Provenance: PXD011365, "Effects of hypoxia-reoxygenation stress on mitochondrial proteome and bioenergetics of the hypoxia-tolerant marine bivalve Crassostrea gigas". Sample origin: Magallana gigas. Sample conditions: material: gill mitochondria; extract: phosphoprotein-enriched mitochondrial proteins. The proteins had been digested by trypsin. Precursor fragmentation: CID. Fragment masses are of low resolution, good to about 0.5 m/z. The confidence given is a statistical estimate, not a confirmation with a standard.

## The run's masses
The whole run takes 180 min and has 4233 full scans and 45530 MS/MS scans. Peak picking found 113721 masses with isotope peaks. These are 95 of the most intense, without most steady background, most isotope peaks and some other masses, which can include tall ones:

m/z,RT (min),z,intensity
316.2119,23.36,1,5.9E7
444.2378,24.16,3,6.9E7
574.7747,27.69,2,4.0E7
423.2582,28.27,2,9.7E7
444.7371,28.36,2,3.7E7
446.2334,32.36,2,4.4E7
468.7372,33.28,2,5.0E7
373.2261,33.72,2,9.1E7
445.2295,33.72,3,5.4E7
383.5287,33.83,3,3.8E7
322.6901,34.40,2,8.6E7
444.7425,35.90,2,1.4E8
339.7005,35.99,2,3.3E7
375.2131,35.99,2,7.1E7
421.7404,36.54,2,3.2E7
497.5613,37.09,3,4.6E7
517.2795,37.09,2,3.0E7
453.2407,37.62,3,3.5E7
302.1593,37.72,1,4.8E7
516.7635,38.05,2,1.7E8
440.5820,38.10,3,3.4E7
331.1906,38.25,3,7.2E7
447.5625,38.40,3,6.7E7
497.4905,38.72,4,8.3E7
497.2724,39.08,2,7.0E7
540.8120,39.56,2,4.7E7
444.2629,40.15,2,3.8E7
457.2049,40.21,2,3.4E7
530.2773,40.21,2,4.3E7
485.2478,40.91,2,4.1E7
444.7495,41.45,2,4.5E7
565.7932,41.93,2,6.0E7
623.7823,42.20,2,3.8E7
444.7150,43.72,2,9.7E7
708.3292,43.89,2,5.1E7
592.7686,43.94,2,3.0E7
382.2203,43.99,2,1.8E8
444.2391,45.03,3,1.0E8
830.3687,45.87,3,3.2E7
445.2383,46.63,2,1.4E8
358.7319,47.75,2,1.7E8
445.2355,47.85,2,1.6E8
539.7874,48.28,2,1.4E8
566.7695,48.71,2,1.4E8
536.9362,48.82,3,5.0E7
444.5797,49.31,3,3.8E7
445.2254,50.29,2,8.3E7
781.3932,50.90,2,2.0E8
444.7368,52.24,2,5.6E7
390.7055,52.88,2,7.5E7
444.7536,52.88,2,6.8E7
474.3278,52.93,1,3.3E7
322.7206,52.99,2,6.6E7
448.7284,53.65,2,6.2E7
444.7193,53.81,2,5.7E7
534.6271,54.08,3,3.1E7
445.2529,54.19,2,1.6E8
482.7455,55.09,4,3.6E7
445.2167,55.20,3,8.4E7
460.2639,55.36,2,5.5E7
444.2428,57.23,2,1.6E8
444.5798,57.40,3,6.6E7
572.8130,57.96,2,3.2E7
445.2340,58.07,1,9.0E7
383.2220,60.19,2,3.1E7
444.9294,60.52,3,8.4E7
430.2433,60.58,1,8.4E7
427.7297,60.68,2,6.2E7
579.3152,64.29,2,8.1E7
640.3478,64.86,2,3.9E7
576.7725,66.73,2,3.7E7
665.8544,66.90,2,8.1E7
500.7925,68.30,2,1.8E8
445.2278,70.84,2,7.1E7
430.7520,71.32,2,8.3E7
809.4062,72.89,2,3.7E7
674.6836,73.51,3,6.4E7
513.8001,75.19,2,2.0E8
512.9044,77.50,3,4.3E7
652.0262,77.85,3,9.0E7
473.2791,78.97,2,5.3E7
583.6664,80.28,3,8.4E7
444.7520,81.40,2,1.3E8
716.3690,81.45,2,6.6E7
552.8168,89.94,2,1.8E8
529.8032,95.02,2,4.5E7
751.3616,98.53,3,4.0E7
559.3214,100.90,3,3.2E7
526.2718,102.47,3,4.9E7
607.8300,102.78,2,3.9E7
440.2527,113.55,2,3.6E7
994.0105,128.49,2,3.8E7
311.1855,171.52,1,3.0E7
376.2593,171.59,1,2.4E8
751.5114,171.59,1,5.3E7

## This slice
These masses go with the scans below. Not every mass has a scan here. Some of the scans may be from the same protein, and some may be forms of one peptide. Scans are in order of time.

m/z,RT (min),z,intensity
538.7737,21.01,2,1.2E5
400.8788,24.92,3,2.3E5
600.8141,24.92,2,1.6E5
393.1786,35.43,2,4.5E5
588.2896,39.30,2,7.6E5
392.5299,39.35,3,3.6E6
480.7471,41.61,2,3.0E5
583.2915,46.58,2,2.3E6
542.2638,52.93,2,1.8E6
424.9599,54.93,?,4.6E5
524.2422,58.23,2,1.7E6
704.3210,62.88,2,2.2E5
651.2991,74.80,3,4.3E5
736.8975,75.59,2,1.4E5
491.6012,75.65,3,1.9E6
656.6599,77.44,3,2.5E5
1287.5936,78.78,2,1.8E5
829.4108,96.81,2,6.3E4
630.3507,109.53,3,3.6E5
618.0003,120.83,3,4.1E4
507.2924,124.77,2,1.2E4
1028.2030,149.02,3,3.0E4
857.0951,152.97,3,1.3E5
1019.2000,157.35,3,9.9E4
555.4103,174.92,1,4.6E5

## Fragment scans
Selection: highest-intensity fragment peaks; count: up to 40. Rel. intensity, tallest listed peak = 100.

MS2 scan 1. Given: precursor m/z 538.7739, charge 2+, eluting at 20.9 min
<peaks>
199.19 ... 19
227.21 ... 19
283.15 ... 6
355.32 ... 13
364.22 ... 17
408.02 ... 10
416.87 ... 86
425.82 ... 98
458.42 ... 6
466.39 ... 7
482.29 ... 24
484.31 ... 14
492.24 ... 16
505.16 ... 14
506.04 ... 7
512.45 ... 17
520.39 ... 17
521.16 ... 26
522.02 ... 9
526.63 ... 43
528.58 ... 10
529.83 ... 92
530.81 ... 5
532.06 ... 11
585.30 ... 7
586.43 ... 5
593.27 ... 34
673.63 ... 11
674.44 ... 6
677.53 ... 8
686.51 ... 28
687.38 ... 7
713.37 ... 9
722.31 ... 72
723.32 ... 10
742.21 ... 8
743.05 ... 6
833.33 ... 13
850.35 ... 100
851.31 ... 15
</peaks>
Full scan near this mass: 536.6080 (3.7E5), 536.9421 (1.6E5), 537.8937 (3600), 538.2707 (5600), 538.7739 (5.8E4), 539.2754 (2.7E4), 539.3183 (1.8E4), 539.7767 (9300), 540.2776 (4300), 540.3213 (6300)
Proposed sequence: LLQETQC[Carbamidomethyl]GK, 99%
From: a variant or close relative of Sema domain-containing protein (A0A8W8LTF4, Magallana gigas)
Assigned peaks: 364.22 = y3 | 492.24 = y4 | 593.27 = y5 | 722.31 = y6 | 850.35 = y7 | 425.82 = y7(2+) | 482.29 = y8(2+) | 227.21 = b2 | 355.32 = b3 | 484.31 = b4 | 585.30 = b5 | 713.37 = b6 | 833.33 = y7-NH3 | 416.87 = y7-H2O(2+) | 466.39 = b4-H2O | 199.19 = a2 | 529.83 = precursor-H2O(2+) | 723.32 = y6+i | 851.31 = y7+i

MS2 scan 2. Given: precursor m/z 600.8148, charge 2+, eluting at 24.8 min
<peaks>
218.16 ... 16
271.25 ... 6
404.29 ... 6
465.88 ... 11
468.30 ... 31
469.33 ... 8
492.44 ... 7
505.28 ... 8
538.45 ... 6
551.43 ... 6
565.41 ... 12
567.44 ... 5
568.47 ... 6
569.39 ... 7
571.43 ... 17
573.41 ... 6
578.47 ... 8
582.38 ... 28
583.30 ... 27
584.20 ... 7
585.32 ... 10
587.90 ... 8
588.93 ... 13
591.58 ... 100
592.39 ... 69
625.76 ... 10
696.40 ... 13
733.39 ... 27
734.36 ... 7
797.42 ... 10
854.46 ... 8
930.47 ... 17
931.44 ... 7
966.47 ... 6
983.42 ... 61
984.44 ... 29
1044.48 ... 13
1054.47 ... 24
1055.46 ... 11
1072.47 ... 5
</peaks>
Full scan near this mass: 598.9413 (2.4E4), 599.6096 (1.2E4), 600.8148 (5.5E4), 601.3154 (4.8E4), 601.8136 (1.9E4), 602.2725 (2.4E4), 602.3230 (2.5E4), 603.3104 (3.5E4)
Proposed sequence: RPVDEVTGEAK, 99%
From: Sema domain-containing protein (A0A8W8LTF4, Magallana gigas)
Assigned peaks: 218.16 = y2 | 404.29 = y4 | 505.28 = y5 | 733.39 = y7 | 1044.48 = y10 | 468.30 = b4 | 696.40 = b6 | 797.42 = b7 | 854.46 = b8 | 983.42 = b9 | 492.44 = b9(2+) | 1054.47 = b10 | 930.47 = y9-NH3 | 966.47 = b9-NH3 | 569.39 = a5 | 591.58 = precursor-H2O(2+) | 469.33 = b4+i | 734.36 = y7+i | 931.44 = y9-NH3+i | 984.44 = b9+i | 1055.46 = b10+i

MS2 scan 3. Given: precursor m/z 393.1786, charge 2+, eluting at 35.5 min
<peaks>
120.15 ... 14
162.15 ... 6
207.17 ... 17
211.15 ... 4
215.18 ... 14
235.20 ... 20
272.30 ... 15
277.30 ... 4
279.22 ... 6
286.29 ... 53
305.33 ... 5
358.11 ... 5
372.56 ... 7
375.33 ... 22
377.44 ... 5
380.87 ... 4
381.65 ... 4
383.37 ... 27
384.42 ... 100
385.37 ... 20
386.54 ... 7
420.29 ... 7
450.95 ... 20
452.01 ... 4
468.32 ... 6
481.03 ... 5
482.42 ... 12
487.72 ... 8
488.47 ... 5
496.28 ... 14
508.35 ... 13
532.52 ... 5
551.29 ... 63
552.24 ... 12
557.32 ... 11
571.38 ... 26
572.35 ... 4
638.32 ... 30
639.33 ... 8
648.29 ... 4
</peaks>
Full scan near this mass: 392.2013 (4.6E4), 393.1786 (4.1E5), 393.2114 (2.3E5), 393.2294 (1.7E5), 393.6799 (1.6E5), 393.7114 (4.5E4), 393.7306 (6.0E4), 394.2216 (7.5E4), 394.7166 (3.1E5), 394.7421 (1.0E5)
Proposed sequence: FSMDGTK, 99%
From: Sema domain-containing protein (A0A8W8LTF4, Magallana gigas)
Assigned peaks: 305.33 = y3 | 420.29 = y4 | 551.29 = y5 | 638.32 = y6 | 235.20 = b2 | 639.33 = b6 | 207.17 = a2 | 384.42 = precursor-H2O(2+) | 552.24 = y5+i

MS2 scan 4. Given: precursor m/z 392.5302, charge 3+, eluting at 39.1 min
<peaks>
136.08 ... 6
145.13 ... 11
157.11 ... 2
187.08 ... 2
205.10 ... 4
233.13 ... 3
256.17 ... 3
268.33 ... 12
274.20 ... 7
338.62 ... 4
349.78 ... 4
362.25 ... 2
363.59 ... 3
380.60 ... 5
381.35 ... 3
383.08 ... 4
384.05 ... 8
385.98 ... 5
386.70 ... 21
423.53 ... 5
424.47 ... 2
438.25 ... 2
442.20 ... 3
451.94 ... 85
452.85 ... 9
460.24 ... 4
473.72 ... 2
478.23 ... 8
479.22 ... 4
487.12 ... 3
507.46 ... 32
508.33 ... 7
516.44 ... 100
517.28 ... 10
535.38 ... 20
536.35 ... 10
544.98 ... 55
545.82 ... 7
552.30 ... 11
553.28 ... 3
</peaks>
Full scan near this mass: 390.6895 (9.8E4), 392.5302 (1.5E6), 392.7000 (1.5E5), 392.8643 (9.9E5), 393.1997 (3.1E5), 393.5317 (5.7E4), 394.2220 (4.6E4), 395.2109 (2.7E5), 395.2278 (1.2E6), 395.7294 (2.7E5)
Proposed sequence: SGEGFYPYKK, 99%
From: Hydroxyacyl-coenzyme A dehydrogenase, mitochondrial (CGI_10007699, K1PLM3, Magallana gigas)
Assigned peaks: 438.25 = y3 | 535.38 = y4 | 268.33 = y4(2+) | 349.78 = y5(2+) | 451.94 = y7(2+) | 516.44 = y8(2+) | 544.98 = y9(2+) | 145.13 = b2 | 274.20 = b3 | 478.23 = b5 | 256.17 = b3-H2O | 386.70 = precursor-H2O(3+) | 136.08 = immonium Y

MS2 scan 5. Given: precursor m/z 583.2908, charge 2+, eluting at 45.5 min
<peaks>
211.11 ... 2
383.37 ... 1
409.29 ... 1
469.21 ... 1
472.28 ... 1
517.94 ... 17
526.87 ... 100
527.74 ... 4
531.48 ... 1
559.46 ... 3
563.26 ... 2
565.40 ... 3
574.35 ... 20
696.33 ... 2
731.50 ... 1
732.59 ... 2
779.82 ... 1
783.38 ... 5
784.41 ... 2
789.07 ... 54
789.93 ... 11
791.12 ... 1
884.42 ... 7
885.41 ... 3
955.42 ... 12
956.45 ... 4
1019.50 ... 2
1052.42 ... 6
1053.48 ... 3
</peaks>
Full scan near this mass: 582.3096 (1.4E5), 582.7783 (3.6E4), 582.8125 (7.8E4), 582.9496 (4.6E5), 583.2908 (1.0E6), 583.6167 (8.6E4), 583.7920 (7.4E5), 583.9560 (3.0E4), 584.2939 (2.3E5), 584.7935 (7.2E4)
Proposed sequence: IPATSDATFDK, 99%
From: Hydroxyacyl-coenzyme A dehydrogenase, mitochondrial (CGI_10007699, K1PLM3, Magallana gigas)
Assigned peaks: 409.29 = y3 | 783.38 = y7 | 884.42 = y8 | 955.42 = y9 | 1052.42 = y10 | 526.87 = y10(2+) | 1019.50 = b10 | 563.26 = y5-H2O | 517.94 = y10-H2O(2+) | 574.35 = precursor-H2O(2+) | 784.41 = y7+i | 885.41 = y8+i | 956.45 = y9+i | 1053.48 = y10+i

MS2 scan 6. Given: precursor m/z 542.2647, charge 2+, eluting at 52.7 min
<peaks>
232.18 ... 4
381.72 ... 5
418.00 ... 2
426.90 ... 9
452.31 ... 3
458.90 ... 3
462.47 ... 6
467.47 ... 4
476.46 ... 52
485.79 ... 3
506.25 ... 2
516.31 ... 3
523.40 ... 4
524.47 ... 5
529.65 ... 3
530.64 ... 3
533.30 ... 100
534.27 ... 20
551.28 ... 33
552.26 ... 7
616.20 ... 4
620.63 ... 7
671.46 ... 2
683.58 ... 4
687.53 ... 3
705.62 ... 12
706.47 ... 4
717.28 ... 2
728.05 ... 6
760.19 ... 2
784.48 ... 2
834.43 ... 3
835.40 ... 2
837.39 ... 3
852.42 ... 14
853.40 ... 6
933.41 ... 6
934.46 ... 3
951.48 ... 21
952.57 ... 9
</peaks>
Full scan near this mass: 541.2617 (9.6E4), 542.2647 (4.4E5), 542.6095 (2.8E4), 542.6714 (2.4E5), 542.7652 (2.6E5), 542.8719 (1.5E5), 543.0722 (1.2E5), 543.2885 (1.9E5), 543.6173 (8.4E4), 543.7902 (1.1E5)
Proposed sequence: not identified

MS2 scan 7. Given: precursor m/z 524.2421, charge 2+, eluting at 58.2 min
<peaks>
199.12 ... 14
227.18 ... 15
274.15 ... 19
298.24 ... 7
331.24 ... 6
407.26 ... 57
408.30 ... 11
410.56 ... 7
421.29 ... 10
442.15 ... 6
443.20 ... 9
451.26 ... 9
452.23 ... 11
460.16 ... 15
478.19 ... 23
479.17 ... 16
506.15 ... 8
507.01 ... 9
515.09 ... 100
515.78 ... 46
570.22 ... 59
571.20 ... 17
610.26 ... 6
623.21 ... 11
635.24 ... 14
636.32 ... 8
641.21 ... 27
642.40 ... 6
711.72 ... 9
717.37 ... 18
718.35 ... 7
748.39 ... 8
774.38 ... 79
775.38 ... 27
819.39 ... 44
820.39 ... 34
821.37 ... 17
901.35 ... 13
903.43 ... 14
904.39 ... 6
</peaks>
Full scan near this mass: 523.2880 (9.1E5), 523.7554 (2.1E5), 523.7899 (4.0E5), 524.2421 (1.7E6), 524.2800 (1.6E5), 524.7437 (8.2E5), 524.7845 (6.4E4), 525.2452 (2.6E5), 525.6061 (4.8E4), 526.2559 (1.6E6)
Relative to scan 4, the neutral mass is about 128.10 Da lighter. Shared peaks include that scan's b3 and b5. Moved by the same mass, divided by the ion's charge: scan 4's y4 to 407.26 (y3 here), y8(2+) to 452.23 (y7(2+) here).
Proposed sequence: SGEGFYPYK, 99%
From: Hydroxyacyl-coenzyme A dehydrogenase, mitochondrial (CGI_10007699, K1PLM3, Magallana gigas)
Assigned peaks: 407.26 = y3 | 570.22 = y4 | 717.37 = y5 | 774.38 = y6 | 903.43 = y7 | 452.23 = y7(2+) | 274.15 = b3 | 331.24 = b4 | 478.19 = b5 | 641.21 = b6 | 901.35 = b8 | 460.16 = b5-H2O | 623.21 = b6-H2O | 515.09 = precursor-H2O(2+) | 408.30 = y3+i | 571.20 = y4+i | 642.40 = b6+i | 718.35 = y5+i | 775.38 = y6+i | 904.39 = y7+i

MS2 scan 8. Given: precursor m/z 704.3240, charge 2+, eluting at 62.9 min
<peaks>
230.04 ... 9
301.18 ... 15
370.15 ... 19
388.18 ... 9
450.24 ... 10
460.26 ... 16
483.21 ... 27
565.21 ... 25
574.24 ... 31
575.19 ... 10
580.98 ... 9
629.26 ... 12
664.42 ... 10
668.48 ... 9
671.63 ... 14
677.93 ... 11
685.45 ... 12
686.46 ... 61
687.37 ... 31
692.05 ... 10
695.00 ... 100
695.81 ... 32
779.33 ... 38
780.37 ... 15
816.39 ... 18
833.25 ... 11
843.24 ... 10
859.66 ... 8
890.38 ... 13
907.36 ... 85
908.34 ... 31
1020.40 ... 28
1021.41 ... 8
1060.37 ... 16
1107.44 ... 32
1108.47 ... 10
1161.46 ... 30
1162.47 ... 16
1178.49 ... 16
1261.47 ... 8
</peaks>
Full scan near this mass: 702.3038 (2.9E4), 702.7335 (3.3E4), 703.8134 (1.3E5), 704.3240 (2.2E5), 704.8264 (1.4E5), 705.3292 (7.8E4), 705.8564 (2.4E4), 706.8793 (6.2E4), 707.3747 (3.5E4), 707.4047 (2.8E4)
Proposed sequence: [Carbamidomethyl]-GDASIQDVDTAMK, 70%
From: Hydroxyacyl-coenzyme A dehydrogenase, mitochondrial (CGI_10007699, K1PLM3, Magallana gigas), if the peptide is right
Assigned peaks: 450.24 = y4 | 565.21 = y5 | 664.42 = y6 | 779.33 = y7 | 907.36 = y8 | 1020.40 = y9 | 1107.44 = y10 | 1178.49 = y11 | 230.04 = b2 | 301.18 = b3 | 388.18 = b4 | 629.26 = b6 | 843.24 = b8 | 1261.47 = b12 | 890.38 = y8-NH3 | 1161.46 = y11-NH3 | 580.98 = y11-H2O(2+) | 370.15 = b4-H2O | 483.21 = b5-H2O | 695.00 = precursor-H2O(2+) | 780.37 = y7+i | 908.34 = y8+i | 1021.41 = y9+i | 1108.47 = y10+i | 1162.47 = y11-NH3+i

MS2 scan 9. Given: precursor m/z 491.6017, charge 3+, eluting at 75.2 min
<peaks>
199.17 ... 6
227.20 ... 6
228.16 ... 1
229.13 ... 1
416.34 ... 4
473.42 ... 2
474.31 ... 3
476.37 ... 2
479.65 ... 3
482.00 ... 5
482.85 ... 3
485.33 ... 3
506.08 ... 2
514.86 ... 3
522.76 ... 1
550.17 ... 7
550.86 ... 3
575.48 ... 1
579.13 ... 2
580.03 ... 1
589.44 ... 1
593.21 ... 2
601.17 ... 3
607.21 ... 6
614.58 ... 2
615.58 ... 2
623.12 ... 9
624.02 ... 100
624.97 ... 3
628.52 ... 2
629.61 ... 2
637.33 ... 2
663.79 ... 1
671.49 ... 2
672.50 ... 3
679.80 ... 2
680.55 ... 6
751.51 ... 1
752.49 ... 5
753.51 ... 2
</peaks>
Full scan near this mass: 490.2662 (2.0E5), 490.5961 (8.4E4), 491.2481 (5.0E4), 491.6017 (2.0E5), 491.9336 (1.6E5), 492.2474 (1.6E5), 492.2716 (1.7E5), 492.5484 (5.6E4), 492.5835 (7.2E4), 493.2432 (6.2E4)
Proposed sequence: LLFAQEVPHYQK, 99%
From: Sema domain-containing protein (A0A8W8LTF4, Magallana gigas)
Assigned peaks: 514.86 = y8(2+) | 624.02 = y10(2+) | 680.55 = y11(2+) | 227.20 = b2 | 199.17 = a2

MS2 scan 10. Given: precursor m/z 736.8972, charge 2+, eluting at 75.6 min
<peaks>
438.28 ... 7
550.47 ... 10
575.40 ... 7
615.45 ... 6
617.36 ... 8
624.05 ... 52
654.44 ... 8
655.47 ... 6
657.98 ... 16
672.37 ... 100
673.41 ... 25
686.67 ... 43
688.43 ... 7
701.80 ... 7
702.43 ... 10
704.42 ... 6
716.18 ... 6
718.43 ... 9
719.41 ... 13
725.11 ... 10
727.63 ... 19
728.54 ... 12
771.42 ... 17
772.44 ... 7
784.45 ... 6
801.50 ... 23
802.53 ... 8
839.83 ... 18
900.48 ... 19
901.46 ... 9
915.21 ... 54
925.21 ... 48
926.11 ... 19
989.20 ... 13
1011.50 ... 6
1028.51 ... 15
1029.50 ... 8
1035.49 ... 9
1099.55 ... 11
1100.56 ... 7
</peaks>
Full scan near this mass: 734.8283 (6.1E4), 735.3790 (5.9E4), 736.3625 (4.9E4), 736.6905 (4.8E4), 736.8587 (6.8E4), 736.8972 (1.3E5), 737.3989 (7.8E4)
Proposed sequence: LLFAQEVPHYQK, 99%
From: Sema domain-containing protein (A0A8W8LTF4, Magallana gigas)
Assigned peaks: 438.28 = y3 | 575.40 = y4 | 672.37 = y5 | 771.42 = y6 | 900.48 = y7 | 1028.51 = y8 | 1099.55 = y9 | 550.47 = y9(2+) | 624.05 = y10(2+) | 702.43 = b6 | 801.50 = b7 | 1035.49 = b9 | 654.44 = y5-H2O | 1011.50 = y8-NH3 | 784.45 = b7-NH3 | 673.41 = y5+i | 772.44 = y6+i | 802.53 = b7+i | 901.46 = y7+i | 1029.50 = y8+i | 1100.56 = y9+i

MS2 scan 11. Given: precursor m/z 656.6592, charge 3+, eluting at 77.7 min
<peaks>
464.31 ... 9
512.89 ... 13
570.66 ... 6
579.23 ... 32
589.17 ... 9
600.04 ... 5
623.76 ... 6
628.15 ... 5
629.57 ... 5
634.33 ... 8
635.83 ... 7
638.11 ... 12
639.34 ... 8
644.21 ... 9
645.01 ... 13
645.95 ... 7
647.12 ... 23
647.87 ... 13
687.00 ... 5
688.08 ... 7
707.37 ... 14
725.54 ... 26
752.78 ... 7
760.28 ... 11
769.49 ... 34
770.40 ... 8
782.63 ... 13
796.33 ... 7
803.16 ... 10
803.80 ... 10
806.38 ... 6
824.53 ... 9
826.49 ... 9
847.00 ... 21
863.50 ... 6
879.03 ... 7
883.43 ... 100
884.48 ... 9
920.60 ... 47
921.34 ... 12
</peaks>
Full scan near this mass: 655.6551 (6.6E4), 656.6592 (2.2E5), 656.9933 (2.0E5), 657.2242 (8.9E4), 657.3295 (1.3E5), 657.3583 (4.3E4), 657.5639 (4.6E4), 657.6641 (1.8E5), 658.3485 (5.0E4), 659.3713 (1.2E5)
Proposed sequence: KFENPAAGEAFVKDTMGR, 99%
From: Hydroxyacyl-coenzyme A dehydrogenase, mitochondrial (CGI_10007699, K1PLM3, Magallana gigas)
Assigned peaks: 464.31 = y4 | 579.23 = y5 | 707.37 = y6 | 806.38 = y7 | 512.89 = y9(2+) | 725.54 = y14(2+) | 782.63 = y15(2+) | 847.00 = y16(2+) | 920.60 = y17(2+) | 803.80 = b15(2+)

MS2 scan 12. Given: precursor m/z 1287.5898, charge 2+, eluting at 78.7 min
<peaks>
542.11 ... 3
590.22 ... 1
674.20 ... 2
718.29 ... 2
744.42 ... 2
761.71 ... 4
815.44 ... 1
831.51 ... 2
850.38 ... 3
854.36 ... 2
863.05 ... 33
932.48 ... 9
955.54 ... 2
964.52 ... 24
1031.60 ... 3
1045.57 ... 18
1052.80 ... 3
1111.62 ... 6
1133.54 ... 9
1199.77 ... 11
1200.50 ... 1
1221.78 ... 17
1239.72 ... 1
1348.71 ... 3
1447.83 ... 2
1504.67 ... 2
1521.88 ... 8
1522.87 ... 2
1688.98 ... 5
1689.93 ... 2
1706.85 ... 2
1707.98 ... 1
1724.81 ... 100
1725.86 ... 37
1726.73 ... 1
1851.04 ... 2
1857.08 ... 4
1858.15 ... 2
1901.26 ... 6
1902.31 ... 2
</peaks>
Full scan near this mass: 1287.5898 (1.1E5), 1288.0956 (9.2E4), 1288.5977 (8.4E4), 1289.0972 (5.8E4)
Proposed sequence: no peptide assigned

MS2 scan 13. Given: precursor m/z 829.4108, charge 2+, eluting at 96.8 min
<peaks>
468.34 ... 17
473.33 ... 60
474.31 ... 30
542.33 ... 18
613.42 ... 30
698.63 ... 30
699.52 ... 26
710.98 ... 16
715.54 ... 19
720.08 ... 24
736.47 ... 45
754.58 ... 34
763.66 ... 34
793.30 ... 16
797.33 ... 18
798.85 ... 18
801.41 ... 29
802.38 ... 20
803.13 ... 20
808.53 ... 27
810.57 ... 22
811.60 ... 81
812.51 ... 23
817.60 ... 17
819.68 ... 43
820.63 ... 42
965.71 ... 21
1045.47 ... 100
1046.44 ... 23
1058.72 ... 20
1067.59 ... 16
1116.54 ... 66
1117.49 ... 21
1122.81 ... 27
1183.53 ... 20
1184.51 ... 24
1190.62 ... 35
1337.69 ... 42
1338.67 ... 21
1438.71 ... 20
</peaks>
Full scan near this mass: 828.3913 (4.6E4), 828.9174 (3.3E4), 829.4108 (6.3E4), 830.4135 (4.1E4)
Proposed sequence: ELEAVAPEHTIFTSN, 99%
From: Hydroxyacyl-coenzyme A dehydrogenase, mitochondrial (CGI_10007699, K1PLM3, Magallana gigas)
Assigned peaks: 468.34 = y4 | 1045.47 = y9 | 1116.54 = y10 | 542.33 = b5 | 613.42 = b6 | 1190.62 = b11 | 1337.69 = b12 | 1438.71 = b13 | 720.08 = b13(2+) | 763.66 = b14(2+) | 801.41 = y7-H2O | 1046.44 = y9+i | 1117.49 = y10+i | 1338.67 = b12+i

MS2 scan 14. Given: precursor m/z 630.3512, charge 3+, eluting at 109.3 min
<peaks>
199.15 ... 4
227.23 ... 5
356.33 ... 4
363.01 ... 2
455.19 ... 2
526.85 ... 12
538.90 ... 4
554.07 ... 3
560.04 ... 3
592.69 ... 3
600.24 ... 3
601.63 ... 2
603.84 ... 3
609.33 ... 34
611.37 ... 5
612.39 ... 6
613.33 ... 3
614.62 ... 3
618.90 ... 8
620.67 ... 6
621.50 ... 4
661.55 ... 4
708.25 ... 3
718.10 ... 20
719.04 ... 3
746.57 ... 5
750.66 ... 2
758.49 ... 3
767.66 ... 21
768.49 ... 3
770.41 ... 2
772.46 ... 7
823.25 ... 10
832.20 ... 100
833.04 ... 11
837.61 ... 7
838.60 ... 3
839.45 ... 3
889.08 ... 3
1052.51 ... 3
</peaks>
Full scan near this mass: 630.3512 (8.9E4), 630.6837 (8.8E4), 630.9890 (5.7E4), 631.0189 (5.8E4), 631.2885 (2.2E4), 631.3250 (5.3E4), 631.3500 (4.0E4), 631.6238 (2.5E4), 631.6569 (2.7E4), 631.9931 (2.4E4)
Proposed sequence: LLEVIRIPATSDATFDK, 90%
From: Hydroxyacyl-coenzyme A dehydrogenase, mitochondrial (CGI_10007699, K1PLM3, Magallana gigas)
Assigned peaks: 1052.51 = y10 | 526.85 = y10(2+) | 661.55 = y12(2+) | 718.10 = y13(2+) | 767.66 = y14(2+) | 832.20 = y15(2+) | 227.23 = b2 | 356.33 = b3 | 455.19 = b4 | 363.01 = b6(2+) | 837.61 = b7 | 554.07 = b10(2+) | 823.25 = y15-H2O(2+) | 199.15 = a2 | 838.60 = b7+i

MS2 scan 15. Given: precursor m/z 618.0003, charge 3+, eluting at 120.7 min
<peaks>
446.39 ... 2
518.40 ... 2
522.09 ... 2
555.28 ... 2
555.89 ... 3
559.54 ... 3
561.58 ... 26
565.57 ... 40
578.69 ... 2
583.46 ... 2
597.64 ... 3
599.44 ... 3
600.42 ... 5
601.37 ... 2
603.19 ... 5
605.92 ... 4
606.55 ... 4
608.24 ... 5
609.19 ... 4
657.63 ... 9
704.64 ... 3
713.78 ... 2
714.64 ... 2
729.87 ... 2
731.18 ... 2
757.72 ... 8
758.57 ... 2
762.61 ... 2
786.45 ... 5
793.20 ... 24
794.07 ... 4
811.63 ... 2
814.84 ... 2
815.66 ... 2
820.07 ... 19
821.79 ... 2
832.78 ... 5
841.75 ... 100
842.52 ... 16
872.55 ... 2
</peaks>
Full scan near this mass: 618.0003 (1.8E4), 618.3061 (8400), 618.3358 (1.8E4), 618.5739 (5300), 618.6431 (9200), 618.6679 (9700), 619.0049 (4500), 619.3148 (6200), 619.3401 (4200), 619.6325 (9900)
Proposed sequence: [Carbamidomethyl]-IPATSDATFDKLLAFGK, 85%
From: Hydroxyacyl-coenzyme A dehydrogenase, mitochondrial (CGI_10007699, K1PLM3, Magallana gigas)
Assigned peaks: 605.92 = y11(2+) | 793.20 = y15(2+) | 841.75 = y16(2+) | 561.58 = y16(3+) or y10-H2O(2+)

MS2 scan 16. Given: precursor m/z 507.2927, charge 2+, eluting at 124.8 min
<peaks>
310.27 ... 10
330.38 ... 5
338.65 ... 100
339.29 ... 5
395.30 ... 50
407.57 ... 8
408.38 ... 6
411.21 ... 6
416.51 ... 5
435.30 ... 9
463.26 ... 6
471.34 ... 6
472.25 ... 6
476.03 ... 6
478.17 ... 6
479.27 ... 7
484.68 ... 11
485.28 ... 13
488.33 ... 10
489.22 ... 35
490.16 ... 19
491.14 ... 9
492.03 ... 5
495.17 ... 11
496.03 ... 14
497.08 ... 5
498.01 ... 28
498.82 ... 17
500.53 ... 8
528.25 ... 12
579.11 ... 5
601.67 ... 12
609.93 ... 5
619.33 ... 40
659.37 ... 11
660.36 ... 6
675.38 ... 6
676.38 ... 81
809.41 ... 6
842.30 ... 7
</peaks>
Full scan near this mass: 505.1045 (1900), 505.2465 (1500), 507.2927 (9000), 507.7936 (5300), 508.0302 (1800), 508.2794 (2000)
Proposed sequence: [Gln->pyro-Glu]-QLIPALGYR, 90%
From: AB hydrolase-1 domain-containing protein (A0A8W8I399, Magallana gigas)
Assigned peaks: 395.30 = y3 | 676.38 = y6 | 338.65 = y6(2+) | 435.30 = b4 | 619.33 = b6 | 488.33 = b5-H2O | 489.22 = b5-NH3 | 310.27 = a3 | 659.37 = b7-NH3 or y6-NH3

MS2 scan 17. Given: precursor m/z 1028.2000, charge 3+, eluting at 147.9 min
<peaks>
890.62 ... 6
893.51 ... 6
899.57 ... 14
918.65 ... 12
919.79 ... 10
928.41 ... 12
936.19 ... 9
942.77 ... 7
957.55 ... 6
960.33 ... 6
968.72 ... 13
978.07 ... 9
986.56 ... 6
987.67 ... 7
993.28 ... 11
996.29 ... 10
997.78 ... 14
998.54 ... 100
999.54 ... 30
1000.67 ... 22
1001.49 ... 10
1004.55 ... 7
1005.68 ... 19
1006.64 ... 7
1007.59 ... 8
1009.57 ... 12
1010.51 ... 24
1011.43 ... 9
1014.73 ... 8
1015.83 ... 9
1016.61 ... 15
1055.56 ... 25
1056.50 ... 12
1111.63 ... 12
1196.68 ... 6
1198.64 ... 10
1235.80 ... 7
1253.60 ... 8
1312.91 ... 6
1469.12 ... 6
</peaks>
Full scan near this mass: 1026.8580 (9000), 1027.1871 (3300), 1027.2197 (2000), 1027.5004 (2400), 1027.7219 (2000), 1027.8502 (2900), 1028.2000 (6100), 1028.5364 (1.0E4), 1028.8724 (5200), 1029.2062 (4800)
Proposed sequence: no confident match

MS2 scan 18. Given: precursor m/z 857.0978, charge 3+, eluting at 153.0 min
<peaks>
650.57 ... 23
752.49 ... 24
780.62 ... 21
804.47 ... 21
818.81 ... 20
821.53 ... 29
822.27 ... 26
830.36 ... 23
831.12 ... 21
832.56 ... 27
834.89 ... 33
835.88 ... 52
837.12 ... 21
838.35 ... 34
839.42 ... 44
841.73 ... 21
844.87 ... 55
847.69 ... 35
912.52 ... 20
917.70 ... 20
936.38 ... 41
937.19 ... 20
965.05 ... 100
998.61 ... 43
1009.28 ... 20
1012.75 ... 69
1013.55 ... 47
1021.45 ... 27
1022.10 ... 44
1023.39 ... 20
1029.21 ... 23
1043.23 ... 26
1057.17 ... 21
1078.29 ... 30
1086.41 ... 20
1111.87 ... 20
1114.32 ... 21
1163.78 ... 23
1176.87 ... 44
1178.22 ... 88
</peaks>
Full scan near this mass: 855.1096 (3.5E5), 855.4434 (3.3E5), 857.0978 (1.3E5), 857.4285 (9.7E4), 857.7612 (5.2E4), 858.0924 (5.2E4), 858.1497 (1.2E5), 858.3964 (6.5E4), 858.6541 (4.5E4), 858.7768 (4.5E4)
Proposed sequence: TIAEIIGYC[Carbamidomethyl]NHMAAEDPLLNPVK, 90%
From: G protein gamma domain-containing protein (A0A8W8K6A2, Magallana gigas)
Assigned peaks: 780.62 = y7 | 936.38 = y16(2+) | 965.05 = y17(2+) | 1078.29 = y19(2+) | 1178.22 = y21(2+) | 838.35 = b15(2+) | 1057.17 = b19(2+) | 1114.32 = b20(2+) | 1021.45 = b9 or y18(2+)

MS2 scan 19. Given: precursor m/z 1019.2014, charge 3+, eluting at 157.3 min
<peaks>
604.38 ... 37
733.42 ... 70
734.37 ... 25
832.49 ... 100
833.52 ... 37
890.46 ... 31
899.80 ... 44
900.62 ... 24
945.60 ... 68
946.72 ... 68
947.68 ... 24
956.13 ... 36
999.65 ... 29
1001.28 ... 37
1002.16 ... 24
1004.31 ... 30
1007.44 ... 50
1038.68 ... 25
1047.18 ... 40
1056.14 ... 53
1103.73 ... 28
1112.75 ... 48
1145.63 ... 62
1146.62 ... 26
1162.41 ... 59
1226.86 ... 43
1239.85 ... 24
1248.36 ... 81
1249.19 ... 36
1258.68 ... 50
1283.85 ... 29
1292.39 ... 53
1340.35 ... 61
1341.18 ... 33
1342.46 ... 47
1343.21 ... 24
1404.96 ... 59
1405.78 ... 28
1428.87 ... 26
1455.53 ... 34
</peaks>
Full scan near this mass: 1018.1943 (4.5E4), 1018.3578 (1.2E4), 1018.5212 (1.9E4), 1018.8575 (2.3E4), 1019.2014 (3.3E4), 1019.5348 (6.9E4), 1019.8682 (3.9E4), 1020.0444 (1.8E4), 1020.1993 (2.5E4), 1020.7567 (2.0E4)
Proposed sequence: ISTATSPITC[Propionamide]VSHTDLVIEAIVENLETK, 25%
From: Hydroxyacyl-coenzyme A dehydrogenase, mitochondrial (CGI_10007699, K1PLM3, Magallana gigas), if the peptide is right
Assigned peaks: 604.38 = y5 | 733.42 = y6 | 832.49 = y7 | 945.60 = y8 | 1258.68 = y11 | 1248.36 = y22(2+) | 1342.46 = y24(2+) | 899.80 = b17(2+) | 1056.14 = b20(2+) | 1112.75 = b21(2+) | 1162.41 = b22(2+) | 1226.86 = b23(2+) | 1283.85 = b24(2+) | 1340.35 = b25(2+) | 1404.96 = b26(2+) | 1455.53 = b27(2+) | 999.65 = y9-NH3 | 1047.18 = b20-H2O(2+) | 1103.73 = b21-H2O(2+) | 956.13 = y17(2+) or b18(2+) | 1145.63 = y10 or b11 | 734.37 = y6+i | 833.52 = y7+i

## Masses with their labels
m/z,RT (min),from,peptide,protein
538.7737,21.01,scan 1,LLQETQC[Carbamidomethyl]GK,a variant or close relative of Sema domain-containing protein (A0A8W8LTF4)
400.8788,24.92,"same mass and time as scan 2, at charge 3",RPVDEVTGEAK,Sema domain-containing protein (A0A8W8LTF4)
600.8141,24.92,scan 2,RPVDEVTGEAK,Sema domain-containing protein (A0A8W8LTF4)
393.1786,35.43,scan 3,FSMDGTK,Sema domain-containing protein (A0A8W8LTF4)
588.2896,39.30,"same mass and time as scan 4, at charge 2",SGEGFYPYKK,"Hydroxyacyl-coenzyme A dehydrogenase, mitochondrial (K1PLM3)"
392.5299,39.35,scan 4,SGEGFYPYKK,"Hydroxyacyl-coenzyme A dehydrogenase, mitochondrial (K1PLM3)"
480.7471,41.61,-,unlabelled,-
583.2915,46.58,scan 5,IPATSDATFDK,"Hydroxyacyl-coenzyme A dehydrogenase, mitochondrial (K1PLM3)"
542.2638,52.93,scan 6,unlabelled,-
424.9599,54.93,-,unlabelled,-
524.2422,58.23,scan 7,SGEGFYPYK,"Hydroxyacyl-coenzyme A dehydrogenase, mitochondrial (K1PLM3)"
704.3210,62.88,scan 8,[Carbamidomethyl]-GDASIQDVDTAMK (uncertain),"Hydroxyacyl-coenzyme A dehydrogenase, mitochondrial (K1PLM3), if the peptide is right"
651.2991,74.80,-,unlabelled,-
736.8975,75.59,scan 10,LLFAQEVPHYQK,Sema domain-containing protein (A0A8W8LTF4)
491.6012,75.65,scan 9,LLFAQEVPHYQK,Sema domain-containing protein (A0A8W8LTF4)
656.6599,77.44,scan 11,KFENPAAGEAFVKDTMGR,"Hydroxyacyl-coenzyme A dehydrogenase, mitochondrial (K1PLM3)"
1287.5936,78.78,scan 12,unlabelled,-
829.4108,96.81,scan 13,ELEAVAPEHTIFTSN,"Hydroxyacyl-coenzyme A dehydrogenase, mitochondrial (K1PLM3)"
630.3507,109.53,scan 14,LLEVIRIPATSDATFDK,"Hydroxyacyl-coenzyme A dehydrogenase, mitochondrial (K1PLM3)"
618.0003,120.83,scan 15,[Carbamidomethyl]-IPATSDATFDKLLAFGK,"Hydroxyacyl-coenzyme A dehydrogenase, mitochondrial (K1PLM3)"
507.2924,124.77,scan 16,[Gln->pyro-Glu]-QLIPALGYR,AB hydrolase-1 domain-containing protein (A0A8W8I399)
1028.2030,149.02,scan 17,unlabelled,-
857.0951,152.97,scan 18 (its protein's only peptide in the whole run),TIAEIIGYC[Carbamidomethyl]NHMAAEDPLLNPVK,G protein gamma domain-containing protein (A0A8W8K6A2) (rests on one peptide)
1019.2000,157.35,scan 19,ISTATSPITC[Propionamide]VSHTDLVIEAIVENLETK (only a guess),"Hydroxyacyl-coenzyme A dehydrogenase, mitochondrial (K1PLM3), if the peptide is right"
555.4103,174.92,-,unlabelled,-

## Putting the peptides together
- Scans 1, 2, 3, 9 and 10: 4 peptides of Sema domain-containing protein (A0A8W8LTF4, Magallana gigas) or of its close relatives.
- Scans 4, 5, 7, 11, 13, 14 and 15: 7 peptides of Hydroxyacyl-coenzyme A dehydrogenase, mitochondrial (CGI_10007699, K1PLM3, Magallana gigas). These scans cover residues 76-93, 127-141, 174-196 and 300-309 of its 309 residues. Scans 8 and 19 may belong here too.